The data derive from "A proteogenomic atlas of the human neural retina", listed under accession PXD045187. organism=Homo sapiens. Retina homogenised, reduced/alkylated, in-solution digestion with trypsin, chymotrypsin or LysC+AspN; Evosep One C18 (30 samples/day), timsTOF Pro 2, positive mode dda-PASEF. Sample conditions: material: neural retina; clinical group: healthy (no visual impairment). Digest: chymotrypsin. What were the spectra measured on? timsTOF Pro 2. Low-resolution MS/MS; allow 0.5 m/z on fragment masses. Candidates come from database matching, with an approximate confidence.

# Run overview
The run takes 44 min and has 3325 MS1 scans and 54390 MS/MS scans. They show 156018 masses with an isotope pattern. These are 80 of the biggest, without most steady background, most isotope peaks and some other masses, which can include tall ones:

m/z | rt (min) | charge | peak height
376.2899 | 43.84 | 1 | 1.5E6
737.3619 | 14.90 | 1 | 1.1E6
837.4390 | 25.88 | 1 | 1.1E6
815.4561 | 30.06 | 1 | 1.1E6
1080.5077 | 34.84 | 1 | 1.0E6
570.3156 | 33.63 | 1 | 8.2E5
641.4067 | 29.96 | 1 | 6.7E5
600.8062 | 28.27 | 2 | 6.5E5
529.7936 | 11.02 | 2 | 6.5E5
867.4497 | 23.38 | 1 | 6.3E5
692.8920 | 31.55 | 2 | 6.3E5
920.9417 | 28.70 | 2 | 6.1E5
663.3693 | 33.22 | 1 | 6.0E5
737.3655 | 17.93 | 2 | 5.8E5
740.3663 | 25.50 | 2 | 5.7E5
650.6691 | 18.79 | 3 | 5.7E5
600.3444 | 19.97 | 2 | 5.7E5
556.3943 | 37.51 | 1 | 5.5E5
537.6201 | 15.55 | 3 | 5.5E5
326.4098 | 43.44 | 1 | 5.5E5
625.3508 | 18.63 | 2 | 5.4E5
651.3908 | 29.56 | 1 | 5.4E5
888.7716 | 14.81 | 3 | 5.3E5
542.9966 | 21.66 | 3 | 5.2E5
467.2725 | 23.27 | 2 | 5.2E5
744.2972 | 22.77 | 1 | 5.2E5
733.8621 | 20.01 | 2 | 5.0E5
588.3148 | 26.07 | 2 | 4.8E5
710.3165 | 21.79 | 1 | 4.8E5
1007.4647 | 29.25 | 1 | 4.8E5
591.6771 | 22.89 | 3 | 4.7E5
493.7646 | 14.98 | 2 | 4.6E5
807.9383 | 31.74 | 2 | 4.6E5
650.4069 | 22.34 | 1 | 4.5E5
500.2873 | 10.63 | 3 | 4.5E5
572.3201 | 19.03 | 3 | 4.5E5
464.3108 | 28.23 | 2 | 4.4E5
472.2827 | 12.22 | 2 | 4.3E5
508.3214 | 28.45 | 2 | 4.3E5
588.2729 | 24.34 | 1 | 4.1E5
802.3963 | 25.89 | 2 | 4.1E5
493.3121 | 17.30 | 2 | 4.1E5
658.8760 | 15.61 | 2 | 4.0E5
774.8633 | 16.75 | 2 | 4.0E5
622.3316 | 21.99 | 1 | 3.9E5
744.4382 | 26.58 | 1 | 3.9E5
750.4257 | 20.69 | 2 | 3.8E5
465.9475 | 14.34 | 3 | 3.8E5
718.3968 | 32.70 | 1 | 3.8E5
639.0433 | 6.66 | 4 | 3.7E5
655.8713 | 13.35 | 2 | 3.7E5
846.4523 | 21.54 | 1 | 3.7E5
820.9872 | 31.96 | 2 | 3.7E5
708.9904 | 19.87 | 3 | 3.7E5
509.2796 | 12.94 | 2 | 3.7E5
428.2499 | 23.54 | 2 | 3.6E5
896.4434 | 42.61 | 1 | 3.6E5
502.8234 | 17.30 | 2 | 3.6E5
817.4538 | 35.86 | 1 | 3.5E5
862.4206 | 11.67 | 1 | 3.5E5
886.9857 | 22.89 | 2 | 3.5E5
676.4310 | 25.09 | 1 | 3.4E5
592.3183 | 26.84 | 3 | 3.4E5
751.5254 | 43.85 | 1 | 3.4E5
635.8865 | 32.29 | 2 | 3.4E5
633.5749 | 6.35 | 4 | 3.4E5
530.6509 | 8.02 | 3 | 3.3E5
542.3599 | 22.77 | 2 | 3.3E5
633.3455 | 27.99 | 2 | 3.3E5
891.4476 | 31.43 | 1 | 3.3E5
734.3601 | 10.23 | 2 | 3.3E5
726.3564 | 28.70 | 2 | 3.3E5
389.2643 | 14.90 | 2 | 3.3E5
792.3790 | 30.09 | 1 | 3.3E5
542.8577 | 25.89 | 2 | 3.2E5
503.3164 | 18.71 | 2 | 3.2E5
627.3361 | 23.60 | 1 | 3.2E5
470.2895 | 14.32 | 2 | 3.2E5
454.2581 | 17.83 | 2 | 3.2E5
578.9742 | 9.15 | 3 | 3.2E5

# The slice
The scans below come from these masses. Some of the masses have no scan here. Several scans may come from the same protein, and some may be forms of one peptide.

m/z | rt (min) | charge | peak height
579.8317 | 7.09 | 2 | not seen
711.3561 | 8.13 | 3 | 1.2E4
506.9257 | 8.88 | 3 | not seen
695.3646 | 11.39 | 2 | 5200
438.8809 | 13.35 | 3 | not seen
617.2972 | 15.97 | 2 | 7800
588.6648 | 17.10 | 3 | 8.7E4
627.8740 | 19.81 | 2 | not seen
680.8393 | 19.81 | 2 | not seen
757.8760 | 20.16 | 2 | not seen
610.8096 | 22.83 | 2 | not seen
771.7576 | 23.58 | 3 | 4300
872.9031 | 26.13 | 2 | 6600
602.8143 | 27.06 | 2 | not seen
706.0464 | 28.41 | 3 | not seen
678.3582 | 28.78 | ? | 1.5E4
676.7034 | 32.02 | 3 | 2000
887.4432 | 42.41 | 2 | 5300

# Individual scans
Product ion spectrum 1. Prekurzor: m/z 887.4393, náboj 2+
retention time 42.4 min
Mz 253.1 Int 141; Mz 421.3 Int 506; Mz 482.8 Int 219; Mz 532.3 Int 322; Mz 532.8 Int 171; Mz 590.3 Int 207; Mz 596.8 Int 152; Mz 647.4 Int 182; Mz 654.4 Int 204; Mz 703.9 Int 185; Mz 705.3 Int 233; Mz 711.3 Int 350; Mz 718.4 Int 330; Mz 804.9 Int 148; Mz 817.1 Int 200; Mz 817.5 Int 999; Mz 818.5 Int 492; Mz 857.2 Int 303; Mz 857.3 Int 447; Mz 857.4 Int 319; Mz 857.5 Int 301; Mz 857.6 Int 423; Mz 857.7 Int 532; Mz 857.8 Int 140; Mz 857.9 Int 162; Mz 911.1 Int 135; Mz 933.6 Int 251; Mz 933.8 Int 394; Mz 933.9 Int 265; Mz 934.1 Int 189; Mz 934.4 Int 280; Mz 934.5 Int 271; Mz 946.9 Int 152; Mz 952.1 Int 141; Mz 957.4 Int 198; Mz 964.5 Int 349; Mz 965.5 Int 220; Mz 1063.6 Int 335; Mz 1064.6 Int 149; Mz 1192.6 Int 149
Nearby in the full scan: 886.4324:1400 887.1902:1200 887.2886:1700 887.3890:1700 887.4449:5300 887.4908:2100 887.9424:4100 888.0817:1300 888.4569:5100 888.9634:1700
Peak labels: y2 at 253.1; b4 at 421.3; b9++ at 482.8; b10++ at 532.3; b11++ at 596.8; b6 at 647.4; b12++ at 654.4; b13++ at 703.9; y6 at 711.3; b7 at 718.4; b15++ at 804.9; b8 at 817.5; b8 iso1 at 818.5; y8 at 957.4; b9 at 964.5; b9 iso1 at 965.5; b10 at 1063.6; b10 iso1 at 1064.6; b11 at 1192.6
First choice: HLGIPEAVFVEDVDSF (prob. 0.99)
Protein: Prefoldin subunit 3 (VBP1, P61758)

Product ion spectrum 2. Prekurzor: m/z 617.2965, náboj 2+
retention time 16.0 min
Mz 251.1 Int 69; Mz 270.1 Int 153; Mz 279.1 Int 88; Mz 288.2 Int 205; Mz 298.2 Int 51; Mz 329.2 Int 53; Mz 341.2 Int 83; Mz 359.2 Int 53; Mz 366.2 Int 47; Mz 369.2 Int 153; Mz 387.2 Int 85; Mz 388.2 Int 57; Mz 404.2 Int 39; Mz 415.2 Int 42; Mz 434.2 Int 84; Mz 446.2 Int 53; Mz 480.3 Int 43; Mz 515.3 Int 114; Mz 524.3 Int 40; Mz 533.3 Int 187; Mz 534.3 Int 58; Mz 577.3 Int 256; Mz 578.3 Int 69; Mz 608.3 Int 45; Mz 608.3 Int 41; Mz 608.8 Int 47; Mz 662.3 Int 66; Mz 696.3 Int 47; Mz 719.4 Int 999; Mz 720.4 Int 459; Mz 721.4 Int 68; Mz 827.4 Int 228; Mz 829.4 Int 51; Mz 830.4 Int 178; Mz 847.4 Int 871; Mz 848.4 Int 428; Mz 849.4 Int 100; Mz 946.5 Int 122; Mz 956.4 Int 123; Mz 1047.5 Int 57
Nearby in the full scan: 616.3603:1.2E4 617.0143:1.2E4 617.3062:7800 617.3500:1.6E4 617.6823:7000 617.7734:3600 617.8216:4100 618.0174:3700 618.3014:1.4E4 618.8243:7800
Peak labels: b3-H2O at 270.1; b3 at 288.2; a4 at 359.2; b4-H2O at 369.2; b4 at 387.2; y7-H2O++ at 415.2; y3 at 434.2; b5 or y4-H2O at 515.3; y9++ at 524.3; y4 at 533.3; y4 iso1 at 534.3; parent-H2O++ at 608.3; y5 at 662.3; y6 at 719.4; y6 iso1 at 720.4; y7-H2O at 829.4; y7-NH3 at 830.4; y7 at 847.4; y7 iso1 at 848.4; y8 at 946.5; b9 at 956.4; y9 at 1047.5
First choice: ADTVQGEVRVC(cam) (prob. 0.99)
Protein: Ketimine reductase mu-crystallin (CRYM, Q14894)

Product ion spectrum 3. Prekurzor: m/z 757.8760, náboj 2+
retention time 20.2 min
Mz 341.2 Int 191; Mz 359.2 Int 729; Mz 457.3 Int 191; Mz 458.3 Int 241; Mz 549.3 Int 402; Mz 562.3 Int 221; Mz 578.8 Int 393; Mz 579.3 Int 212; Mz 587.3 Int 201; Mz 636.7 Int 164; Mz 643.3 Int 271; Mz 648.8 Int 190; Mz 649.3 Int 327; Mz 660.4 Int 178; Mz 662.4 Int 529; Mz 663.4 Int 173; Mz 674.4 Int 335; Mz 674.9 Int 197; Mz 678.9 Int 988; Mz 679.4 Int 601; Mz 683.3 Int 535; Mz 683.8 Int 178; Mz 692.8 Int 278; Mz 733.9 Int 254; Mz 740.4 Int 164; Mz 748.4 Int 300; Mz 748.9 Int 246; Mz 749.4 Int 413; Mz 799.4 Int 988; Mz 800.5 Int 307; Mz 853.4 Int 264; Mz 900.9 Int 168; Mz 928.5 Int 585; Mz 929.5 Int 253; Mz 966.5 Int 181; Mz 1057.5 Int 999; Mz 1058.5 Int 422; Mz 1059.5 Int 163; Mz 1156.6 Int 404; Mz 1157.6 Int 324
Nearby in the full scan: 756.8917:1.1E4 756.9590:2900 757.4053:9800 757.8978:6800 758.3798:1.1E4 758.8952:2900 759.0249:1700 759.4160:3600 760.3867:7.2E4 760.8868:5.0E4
Peak labels: b4-H2O at 341.2; b4 at 359.2; b5 at 458.3; y5 at 549.3; y10++ at 578.8; b6 at 587.3; y11++ at 643.3; b12++ at 648.8; y6 at 662.4; y6 iso1 at 663.4; y12++ at 678.9; parent-H2O++ at 748.9; y7 at 799.4; y7 iso1 at 800.5; b8 at 853.4; y8 at 928.5; y8 iso1 at 929.5; b9 at 966.5; y9 at 1057.5; y9 iso1 at 1058.5; y10 at 1156.6; y10 iso1 at 1157.6
First choice: SAAEVEEHLRSSSL (prob. 0.99)
Protein: Ketimine reductase mu-crystallin (CRYM, Q14894)

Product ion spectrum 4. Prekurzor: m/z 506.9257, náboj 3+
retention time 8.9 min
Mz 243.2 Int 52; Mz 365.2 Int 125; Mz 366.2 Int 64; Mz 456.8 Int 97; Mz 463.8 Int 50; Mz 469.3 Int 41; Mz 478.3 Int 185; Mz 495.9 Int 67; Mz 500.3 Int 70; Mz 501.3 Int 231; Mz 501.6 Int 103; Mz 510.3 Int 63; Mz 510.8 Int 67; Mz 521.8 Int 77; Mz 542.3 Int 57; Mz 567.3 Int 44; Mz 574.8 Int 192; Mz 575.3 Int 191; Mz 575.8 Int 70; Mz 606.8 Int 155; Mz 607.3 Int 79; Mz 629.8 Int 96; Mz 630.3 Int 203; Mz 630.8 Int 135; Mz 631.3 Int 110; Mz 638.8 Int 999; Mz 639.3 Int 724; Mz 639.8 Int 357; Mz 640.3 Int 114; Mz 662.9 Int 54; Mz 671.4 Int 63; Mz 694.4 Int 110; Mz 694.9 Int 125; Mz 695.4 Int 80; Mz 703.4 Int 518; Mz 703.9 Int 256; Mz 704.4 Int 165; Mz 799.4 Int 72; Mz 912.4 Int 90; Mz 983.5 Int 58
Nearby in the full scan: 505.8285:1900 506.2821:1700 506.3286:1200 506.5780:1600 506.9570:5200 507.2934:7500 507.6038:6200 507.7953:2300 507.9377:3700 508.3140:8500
Peak labels: b2 at 243.2; y3 at 365.2; b7++ at 456.8; y11+++ at 469.3; y4 at 478.3; b4 at 500.3; y8++ at 510.3; y9++ at 574.8; y5 at 607.3; y10-H2O++ at 629.8; y10++ at 638.8; y11-H2O++ at 694.4; y11++ at 703.4; b7 at 912.4
First choice: LEQERQQEIAKM(ox) (prob. 0.99)
Protein: Splicing factor 3B subunit 2 (SF3B2, Q13435)

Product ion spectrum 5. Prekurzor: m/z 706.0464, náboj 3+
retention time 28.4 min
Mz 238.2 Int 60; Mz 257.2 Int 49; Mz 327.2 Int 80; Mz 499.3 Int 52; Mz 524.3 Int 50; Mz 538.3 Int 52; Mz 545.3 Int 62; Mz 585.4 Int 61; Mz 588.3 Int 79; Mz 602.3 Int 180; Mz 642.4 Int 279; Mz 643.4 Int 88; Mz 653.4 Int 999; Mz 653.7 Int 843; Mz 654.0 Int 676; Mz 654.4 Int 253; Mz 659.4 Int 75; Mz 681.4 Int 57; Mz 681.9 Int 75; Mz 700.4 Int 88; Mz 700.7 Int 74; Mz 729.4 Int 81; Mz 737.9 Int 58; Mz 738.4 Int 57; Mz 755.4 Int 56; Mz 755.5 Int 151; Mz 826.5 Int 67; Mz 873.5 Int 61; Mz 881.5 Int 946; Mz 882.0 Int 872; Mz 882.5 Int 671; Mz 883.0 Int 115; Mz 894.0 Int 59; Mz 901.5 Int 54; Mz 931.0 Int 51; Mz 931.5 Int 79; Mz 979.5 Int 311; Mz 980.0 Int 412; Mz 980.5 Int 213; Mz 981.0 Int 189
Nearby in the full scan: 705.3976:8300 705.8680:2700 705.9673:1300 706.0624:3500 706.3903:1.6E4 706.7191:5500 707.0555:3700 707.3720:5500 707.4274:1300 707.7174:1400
Peak labels: b3-H2O at 238.2; a4 at 327.2; y5 at 585.4; y6 at 642.4; y6 iso1 at 643.4; y18+++ at 653.4; parent-H2O+++ at 700.4; b14++ at 737.9; y7 at 755.5; y16++ at 881.5; b17++ at 894.0; y17++ at 931.0; y18++ at 980.0
First choice: GTPVPRPPQDMGQIGVRTPL (prob. 0.90)
Protein: Splicing factor 3B subunit 2 (SF3B2, Q13435)

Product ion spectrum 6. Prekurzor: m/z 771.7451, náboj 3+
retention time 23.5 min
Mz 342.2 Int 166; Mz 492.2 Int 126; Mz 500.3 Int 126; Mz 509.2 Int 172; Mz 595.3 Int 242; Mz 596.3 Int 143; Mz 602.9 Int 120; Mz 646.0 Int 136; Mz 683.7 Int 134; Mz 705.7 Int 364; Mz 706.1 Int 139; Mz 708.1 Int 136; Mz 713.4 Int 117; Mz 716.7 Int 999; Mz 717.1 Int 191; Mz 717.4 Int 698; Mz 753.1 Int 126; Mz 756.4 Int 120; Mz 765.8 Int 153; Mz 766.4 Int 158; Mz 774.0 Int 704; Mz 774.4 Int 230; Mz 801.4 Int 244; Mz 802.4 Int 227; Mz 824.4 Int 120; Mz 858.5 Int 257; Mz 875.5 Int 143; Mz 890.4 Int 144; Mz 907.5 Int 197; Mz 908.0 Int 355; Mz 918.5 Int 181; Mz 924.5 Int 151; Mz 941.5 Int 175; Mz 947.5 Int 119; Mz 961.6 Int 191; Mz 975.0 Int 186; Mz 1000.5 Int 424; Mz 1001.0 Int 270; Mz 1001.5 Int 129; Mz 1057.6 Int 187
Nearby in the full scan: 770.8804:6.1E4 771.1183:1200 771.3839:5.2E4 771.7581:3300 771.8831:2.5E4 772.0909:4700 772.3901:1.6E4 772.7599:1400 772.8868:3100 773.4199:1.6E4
Peak labels: y13+++ at 492.2; b5 at 500.3; y5 or y10++ at 595.3; b20+++ at 716.7; parent-H2O+++ at 765.8; y14++ at 801.4; y16++ at 908.0; b17++ at 924.5; y18++ at 1000.5; y19++ at 1057.6
First choice: AELGEVIKGVKPAHC(cam)EKTTVF (prob. 0.90)
Protein: Ketimine reductase mu-crystallin (CRYM, Q14894)

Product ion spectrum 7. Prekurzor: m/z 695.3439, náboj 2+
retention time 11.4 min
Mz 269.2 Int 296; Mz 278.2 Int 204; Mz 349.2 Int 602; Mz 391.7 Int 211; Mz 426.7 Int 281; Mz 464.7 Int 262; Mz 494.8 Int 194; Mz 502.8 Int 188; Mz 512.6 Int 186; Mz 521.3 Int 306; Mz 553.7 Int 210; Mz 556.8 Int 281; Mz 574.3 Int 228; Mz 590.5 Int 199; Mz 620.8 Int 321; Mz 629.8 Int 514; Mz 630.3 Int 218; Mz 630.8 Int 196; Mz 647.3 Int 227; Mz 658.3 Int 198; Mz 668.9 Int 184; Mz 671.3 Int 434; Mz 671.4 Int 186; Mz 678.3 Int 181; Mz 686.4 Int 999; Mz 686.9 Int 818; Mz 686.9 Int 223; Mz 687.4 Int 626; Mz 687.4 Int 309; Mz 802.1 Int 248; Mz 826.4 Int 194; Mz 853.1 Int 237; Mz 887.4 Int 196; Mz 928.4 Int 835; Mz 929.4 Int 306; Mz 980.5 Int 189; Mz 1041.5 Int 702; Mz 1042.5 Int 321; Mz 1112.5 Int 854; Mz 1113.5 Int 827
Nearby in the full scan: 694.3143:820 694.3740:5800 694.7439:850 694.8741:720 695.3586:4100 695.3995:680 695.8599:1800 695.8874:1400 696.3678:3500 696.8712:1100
Peak labels: y2 at 278.2; y3 at 349.2; b7++ at 464.7; y8++ at 502.8; b8++ at 521.3; b9++ at 556.8; y5-NH3 at 574.3; b10++ at 620.8; b5 at 671.3; parent-H2O++ at 686.4; b7 at 928.4; b7 iso1 at 929.4; b8 at 1041.5; b8 iso1 at 1042.5; b9 at 1112.5
First choice: EQERQQEIAKM (prob. 0.99)
Protein: Splicing factor 3B subunit 2 (SF3B2, Q13435)

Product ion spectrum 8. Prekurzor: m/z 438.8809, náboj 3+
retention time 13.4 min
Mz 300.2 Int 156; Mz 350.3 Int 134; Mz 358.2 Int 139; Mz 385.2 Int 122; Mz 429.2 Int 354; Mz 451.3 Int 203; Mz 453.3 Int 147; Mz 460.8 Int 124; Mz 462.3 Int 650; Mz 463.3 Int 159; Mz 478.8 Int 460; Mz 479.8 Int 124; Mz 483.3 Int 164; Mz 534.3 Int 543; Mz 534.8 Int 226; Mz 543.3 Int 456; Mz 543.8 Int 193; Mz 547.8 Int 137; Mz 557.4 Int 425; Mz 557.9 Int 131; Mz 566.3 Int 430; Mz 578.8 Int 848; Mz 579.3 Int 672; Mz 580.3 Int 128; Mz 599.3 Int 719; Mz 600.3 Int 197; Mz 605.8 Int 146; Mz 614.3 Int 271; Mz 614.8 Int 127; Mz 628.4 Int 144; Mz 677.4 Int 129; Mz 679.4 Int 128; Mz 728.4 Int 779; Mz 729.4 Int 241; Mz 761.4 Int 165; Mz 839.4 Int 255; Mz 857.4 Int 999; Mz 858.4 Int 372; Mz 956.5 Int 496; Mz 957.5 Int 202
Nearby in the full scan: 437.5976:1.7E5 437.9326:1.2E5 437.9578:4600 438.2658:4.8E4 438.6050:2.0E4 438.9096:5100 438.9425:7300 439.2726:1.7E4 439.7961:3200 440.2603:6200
Compared with scan 3, the neutral mass is about 200.12 Da lighter. Shifted by that mass: scan 3's y6 to 462.3 (y4 here), y7 to 599.3 (y5 here), y8 to 728.4 (y6 here), y9 to 857.4 (y7 here), y10 to 956.5 (y8 here).
Peak labels: y5++ at 300.2; y7++ at 429.2; y4 at 462.3; y4 iso1 at 463.3; y8++ at 478.8; y9++ at 543.3; y10++ at 578.8; y5 at 599.3; y5 iso1 at 600.3; y11++ at 614.3; y6 at 728.4; y6 iso1 at 729.4; y7-H2O at 839.4; y7 at 857.4; y7 iso1 at 858.4; y8 at 956.5; y8 iso1 at 957.5
First choice: SAAEVEEHLRSS (prob. 0.99)
Protein: Ketimine reductase mu-crystallin (CRYM, Q14894)

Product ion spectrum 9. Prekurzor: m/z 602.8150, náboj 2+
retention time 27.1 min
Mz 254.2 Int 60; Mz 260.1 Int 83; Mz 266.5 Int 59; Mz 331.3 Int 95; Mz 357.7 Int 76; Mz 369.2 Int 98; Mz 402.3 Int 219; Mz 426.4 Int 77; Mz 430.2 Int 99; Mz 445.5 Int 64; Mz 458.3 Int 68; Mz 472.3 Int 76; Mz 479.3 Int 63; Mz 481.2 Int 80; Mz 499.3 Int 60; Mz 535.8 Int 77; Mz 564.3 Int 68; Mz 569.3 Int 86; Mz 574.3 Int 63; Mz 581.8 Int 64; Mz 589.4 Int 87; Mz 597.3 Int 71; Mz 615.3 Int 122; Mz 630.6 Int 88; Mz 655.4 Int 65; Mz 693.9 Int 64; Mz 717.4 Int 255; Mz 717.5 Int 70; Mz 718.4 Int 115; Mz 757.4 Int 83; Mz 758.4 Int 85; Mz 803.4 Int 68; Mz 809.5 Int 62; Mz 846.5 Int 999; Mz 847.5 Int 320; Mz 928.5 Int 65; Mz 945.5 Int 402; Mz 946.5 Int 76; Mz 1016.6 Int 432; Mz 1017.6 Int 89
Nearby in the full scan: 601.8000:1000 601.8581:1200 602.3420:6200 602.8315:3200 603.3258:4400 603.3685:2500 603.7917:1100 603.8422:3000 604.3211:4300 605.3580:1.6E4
Peak labels: b3 or y2 at 260.1; y3 at 331.3; y4 at 402.3; y11++ at 574.3; y7 at 717.4; b8 at 803.4; y8 at 846.5; y8 iso1 at 847.5; y9-NH3 at 928.5; y9 at 945.5; y9 iso1 at 946.5; y10 at 1016.6; y10 iso1 at 1017.6
First choice: GMAVEDTVAAKL (prob. 0.99)
Protein: Ketimine reductase mu-crystallin (CRYM, Q14894)

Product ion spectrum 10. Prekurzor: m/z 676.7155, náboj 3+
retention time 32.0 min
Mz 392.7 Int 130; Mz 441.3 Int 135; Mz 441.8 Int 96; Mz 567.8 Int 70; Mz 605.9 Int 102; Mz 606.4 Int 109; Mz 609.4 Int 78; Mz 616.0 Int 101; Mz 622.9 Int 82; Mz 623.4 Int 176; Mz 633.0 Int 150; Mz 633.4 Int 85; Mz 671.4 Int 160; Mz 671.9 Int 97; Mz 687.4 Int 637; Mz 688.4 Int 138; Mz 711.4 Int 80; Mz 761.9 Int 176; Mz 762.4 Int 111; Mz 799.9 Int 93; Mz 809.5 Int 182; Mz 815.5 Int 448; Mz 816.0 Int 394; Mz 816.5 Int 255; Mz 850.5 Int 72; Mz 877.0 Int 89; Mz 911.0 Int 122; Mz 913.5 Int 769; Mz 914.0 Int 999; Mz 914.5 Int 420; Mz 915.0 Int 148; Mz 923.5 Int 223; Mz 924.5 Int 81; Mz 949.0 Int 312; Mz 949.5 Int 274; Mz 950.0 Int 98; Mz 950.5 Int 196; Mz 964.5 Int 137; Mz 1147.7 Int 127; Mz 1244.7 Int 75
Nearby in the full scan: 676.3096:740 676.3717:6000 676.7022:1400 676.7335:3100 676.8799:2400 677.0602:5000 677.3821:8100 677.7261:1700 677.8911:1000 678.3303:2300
Peak labels: b8++ at 392.7; b9++ at 441.3; b18+++ at 609.4; y12++ at 622.9; b19+++ at 633.4; y13++ at 671.4; b7 at 687.4; b7 iso1 at 688.4; b16++ at 815.5; y18++ at 911.0; b18++ at 913.5; b19++ at 949.0; y11 at 1147.7; y12 at 1244.7
First choice: AHPPNLGPPPPLRVGEPVAL (prob. 0.90)
Protein: Splicing factor 3B subunit 2 (SF3B2, Q13435)

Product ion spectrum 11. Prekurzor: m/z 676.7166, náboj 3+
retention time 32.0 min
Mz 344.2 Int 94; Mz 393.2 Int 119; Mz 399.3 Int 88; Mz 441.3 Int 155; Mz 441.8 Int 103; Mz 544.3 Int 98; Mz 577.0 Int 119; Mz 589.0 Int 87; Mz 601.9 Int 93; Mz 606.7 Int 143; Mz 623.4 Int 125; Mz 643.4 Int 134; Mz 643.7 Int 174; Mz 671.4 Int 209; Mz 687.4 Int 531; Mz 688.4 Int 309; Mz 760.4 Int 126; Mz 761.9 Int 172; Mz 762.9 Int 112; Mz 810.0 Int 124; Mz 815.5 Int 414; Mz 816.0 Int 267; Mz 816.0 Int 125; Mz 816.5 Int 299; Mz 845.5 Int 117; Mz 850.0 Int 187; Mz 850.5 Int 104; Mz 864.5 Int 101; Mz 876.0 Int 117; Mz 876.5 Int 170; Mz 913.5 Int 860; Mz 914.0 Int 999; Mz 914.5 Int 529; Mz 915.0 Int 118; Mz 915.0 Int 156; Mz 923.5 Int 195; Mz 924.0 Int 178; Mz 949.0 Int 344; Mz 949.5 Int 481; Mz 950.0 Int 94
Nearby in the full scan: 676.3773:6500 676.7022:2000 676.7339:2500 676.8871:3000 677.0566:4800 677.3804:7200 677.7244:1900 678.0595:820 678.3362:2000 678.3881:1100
The same precursor as scan 10 and at about the same time. The peaks in common include that scan's b7, b9++, b16++, b18++ and y13++.
Peak labels: b7++ at 344.2; y4 at 399.3; b9++ at 441.3; y13++ at 671.4; b7 at 687.4; b7 iso1 at 688.4; b16++ at 815.5; b9-NH3 or b17++ at 864.5; b18++ at 914.0; b19++ at 949.5
First choice: AHPPNLGPPPPLRVGEPVAL (prob. 0.90)
Protein: Splicing factor 3B subunit 2 (SF3B2, Q13435)

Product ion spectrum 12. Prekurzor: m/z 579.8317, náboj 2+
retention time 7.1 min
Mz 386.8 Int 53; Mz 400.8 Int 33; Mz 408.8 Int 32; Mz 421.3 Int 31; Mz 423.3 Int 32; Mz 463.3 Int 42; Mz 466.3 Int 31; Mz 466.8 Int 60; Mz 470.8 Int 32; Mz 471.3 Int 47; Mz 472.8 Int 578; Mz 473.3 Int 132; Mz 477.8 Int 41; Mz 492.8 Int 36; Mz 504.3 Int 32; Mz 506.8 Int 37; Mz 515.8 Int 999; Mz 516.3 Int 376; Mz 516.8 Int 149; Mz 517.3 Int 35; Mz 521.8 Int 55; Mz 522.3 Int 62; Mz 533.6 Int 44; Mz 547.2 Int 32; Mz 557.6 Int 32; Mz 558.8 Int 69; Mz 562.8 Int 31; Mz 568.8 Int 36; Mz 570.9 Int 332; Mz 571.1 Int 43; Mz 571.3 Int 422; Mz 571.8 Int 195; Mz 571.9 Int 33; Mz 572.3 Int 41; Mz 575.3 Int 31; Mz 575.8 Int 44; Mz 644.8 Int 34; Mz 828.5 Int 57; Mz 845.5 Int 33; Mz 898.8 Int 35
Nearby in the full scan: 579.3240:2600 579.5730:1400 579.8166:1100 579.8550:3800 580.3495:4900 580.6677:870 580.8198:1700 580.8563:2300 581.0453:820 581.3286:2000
Peak labels: none made
First choice: none found

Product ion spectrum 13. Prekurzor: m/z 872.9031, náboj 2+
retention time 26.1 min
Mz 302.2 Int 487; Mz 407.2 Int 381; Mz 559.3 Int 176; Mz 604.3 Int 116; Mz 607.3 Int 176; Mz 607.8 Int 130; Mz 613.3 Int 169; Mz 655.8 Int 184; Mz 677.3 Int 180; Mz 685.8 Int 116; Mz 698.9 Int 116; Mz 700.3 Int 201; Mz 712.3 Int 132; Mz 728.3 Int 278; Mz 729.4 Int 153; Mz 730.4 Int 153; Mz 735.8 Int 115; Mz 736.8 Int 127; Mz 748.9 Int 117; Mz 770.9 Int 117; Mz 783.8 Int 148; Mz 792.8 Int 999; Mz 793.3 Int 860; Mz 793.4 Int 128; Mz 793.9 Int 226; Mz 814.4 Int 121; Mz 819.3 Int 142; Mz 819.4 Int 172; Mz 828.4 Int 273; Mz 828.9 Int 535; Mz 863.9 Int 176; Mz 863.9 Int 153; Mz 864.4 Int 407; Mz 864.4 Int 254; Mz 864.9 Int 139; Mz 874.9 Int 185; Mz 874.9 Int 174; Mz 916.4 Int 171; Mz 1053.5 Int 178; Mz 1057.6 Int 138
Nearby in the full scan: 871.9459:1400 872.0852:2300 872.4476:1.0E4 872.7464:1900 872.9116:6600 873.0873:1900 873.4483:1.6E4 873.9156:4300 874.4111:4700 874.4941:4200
Peak labels: y2 at 302.2; y4 at 559.3; b6 at 700.3; parent-H2O++ at 864.4; y7 at 916.4; b9-H2O at 1053.5
First choice: (pyro)-QTKTEEEEIDRTPW (prob. 0.90)
Protein: Splicing factor 3B subunit 2 (SF3B2, Q13435)

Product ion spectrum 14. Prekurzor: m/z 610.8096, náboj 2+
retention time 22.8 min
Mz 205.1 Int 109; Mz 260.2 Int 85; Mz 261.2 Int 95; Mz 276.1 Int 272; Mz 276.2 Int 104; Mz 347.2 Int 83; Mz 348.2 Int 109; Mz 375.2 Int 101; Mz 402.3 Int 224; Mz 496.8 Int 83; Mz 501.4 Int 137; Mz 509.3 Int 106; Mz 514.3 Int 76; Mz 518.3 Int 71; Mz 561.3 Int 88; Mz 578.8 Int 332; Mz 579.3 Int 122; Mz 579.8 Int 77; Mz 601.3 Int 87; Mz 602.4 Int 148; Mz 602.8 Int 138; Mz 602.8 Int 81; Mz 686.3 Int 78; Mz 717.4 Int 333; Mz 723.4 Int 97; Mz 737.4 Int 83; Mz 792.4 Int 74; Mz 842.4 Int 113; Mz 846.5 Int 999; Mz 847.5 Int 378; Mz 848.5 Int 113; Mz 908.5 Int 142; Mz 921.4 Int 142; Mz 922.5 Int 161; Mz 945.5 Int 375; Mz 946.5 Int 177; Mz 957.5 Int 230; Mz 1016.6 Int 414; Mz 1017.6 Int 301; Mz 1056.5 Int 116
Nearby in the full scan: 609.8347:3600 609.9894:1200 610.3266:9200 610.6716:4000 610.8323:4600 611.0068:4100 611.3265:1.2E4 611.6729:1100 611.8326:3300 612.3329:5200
Relative to scan 9, the neutral mass is about 15.99 Da heavier. Shared peaks include that scan's y4, y7, y8, y9 and y10.
Peak labels: b2 at 205.1; y2 at 260.2; b3 at 276.1; a4 at 347.2; b4 at 375.2; y4 at 402.3; y5 at 501.4; y10++ at 509.3; y6 at 602.4; y7 at 717.4; y8 at 846.5; y8 iso1 at 847.5; y9 at 945.5; y9 iso1 at 946.5; y10 at 1016.6; y10 iso1 at 1017.6
First choice: GM(ox)AVEDTVAAKL (prob. 0.99)
Protein: Ketimine reductase mu-crystallin (CRYM, Q14894)

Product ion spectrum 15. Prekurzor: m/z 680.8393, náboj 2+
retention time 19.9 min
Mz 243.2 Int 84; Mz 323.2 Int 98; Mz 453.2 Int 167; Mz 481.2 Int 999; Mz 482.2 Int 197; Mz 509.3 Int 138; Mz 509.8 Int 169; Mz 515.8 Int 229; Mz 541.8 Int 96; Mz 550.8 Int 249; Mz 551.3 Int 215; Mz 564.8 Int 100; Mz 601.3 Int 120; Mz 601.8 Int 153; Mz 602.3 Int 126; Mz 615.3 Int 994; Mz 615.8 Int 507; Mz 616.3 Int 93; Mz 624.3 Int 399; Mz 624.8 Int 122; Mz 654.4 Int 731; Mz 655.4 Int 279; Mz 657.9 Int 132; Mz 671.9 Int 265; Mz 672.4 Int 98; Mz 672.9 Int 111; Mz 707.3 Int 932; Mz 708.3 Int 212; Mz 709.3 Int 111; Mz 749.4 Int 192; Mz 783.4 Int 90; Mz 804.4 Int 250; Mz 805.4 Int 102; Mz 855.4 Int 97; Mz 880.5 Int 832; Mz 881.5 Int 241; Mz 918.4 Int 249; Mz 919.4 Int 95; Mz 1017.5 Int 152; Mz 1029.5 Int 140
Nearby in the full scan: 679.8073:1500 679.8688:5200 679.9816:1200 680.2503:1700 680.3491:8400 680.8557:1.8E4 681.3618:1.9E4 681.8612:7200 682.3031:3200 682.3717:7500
Peak labels: y2-H2O at 243.2; a4 at 453.2; b4 at 481.2; b4 iso1 at 482.2; y9++ at 509.3; b10++ at 550.8; b11++ or y11-H2O++ at 615.3; y11++ at 624.3; y6 at 654.4; y6 iso1 at 655.4; parent-H2O++ at 671.9; b6 at 707.3; b6 iso1 at 708.3; y7 at 783.4; b7 at 804.4; b7 iso1 at 805.4; y8 at 880.5; y8 iso1 at 881.5; y9 at 1017.5; b9 at 1029.5
First choice: (ac)-ATEHPEPPKAEL (prob. 0.99)
Protein: Splicing factor 3B subunit 2 (SF3B2, Q13435)

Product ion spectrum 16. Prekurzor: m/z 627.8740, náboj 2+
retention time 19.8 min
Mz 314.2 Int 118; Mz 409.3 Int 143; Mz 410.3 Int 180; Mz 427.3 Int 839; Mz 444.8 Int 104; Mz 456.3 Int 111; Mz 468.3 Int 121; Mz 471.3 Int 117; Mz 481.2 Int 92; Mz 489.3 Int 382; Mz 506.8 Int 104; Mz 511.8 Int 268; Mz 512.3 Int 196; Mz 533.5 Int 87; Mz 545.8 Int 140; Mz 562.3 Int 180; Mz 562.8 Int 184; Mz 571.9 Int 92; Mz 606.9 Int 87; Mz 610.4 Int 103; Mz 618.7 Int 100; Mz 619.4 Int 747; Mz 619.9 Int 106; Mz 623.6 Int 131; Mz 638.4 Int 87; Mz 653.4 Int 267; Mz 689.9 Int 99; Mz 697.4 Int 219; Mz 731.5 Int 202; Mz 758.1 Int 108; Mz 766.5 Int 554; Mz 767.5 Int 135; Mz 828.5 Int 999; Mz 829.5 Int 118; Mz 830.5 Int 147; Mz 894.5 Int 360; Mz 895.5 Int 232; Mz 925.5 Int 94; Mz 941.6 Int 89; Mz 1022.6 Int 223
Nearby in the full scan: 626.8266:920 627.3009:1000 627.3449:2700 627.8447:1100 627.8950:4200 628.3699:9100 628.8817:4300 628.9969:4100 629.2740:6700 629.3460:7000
Peak labels: b3 at 314.2; b4-H2O at 409.3; b4-NH3 at 410.3; b4 at 427.3; y4-H2O or y8++ at 471.3; y4 at 489.3; b9++ at 511.8; b10++ at 562.3; b6 at 653.4; y6 at 731.5; b7 at 766.5; b7 iso1 at 767.5; y7 at 828.5; y7 iso1 at 829.5; b8 at 894.5; b8 iso1 at 895.5; y8 at 941.6; b9 at 1022.6
First choice: KGQIPEIKQTL (prob. 0.99)
Protein: Prefoldin subunit 3 (VBP1, P61758)

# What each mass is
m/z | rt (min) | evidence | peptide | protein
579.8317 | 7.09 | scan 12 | not assigned | -
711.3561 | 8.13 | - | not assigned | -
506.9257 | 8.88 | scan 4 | LEQERQQEIAKM(ox) | SF3B2
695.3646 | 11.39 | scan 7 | EQERQQEIAKM | SF3B2
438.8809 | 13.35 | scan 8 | SAAEVEEHLRSS | CRYM
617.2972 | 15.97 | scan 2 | ADTVQGEVRVC(cam) | CRYM
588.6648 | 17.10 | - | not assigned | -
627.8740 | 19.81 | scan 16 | KGQIPEIKQTL | VBP1
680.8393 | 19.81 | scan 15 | (ac)-ATEHPEPPKAEL | SF3B2
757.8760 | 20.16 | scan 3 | SAAEVEEHLRSSSL | CRYM
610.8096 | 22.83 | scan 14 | GM(ox)AVEDTVAAKL | CRYM
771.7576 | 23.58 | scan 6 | AELGEVIKGVKPAHC(cam)EKTTVF | CRYM
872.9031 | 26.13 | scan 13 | (pyro)-QTKTEEEEIDRTPW | SF3B2
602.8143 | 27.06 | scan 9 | GMAVEDTVAAKL | CRYM
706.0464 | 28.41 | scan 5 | GTPVPRPPQDMGQIGVRTPL | SF3B2
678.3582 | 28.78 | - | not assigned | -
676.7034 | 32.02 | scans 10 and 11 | AHPPNLGPPPPLRVGEPVAL | SF3B2
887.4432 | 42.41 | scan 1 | HLGIPEAVFVEDVDSF | VBP1

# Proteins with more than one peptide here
- Scans 1 and 16: 2 peptides of Prefoldin subunit 3 (VBP1, P61758). These scans cover residues 22-37 and 75-85 of its 197 residues.
- Scans 2, 3, 6, 8, 9 and 14: 5 peptides of Ketimine reductase mu-crystallin (CRYM, Q14894). These scans cover residues 9-22, 178-188, 270-290 and 294-305 of its 314 residues.
- Scans 4, 5, 7, 10, 11, 13 and 15: 6 peptides of Splicing factor 3B subunit 2 (SF3B2, Q13435). These scans cover residues 2-13, 122-141, 188-219 and 695-708 of its 895 residues.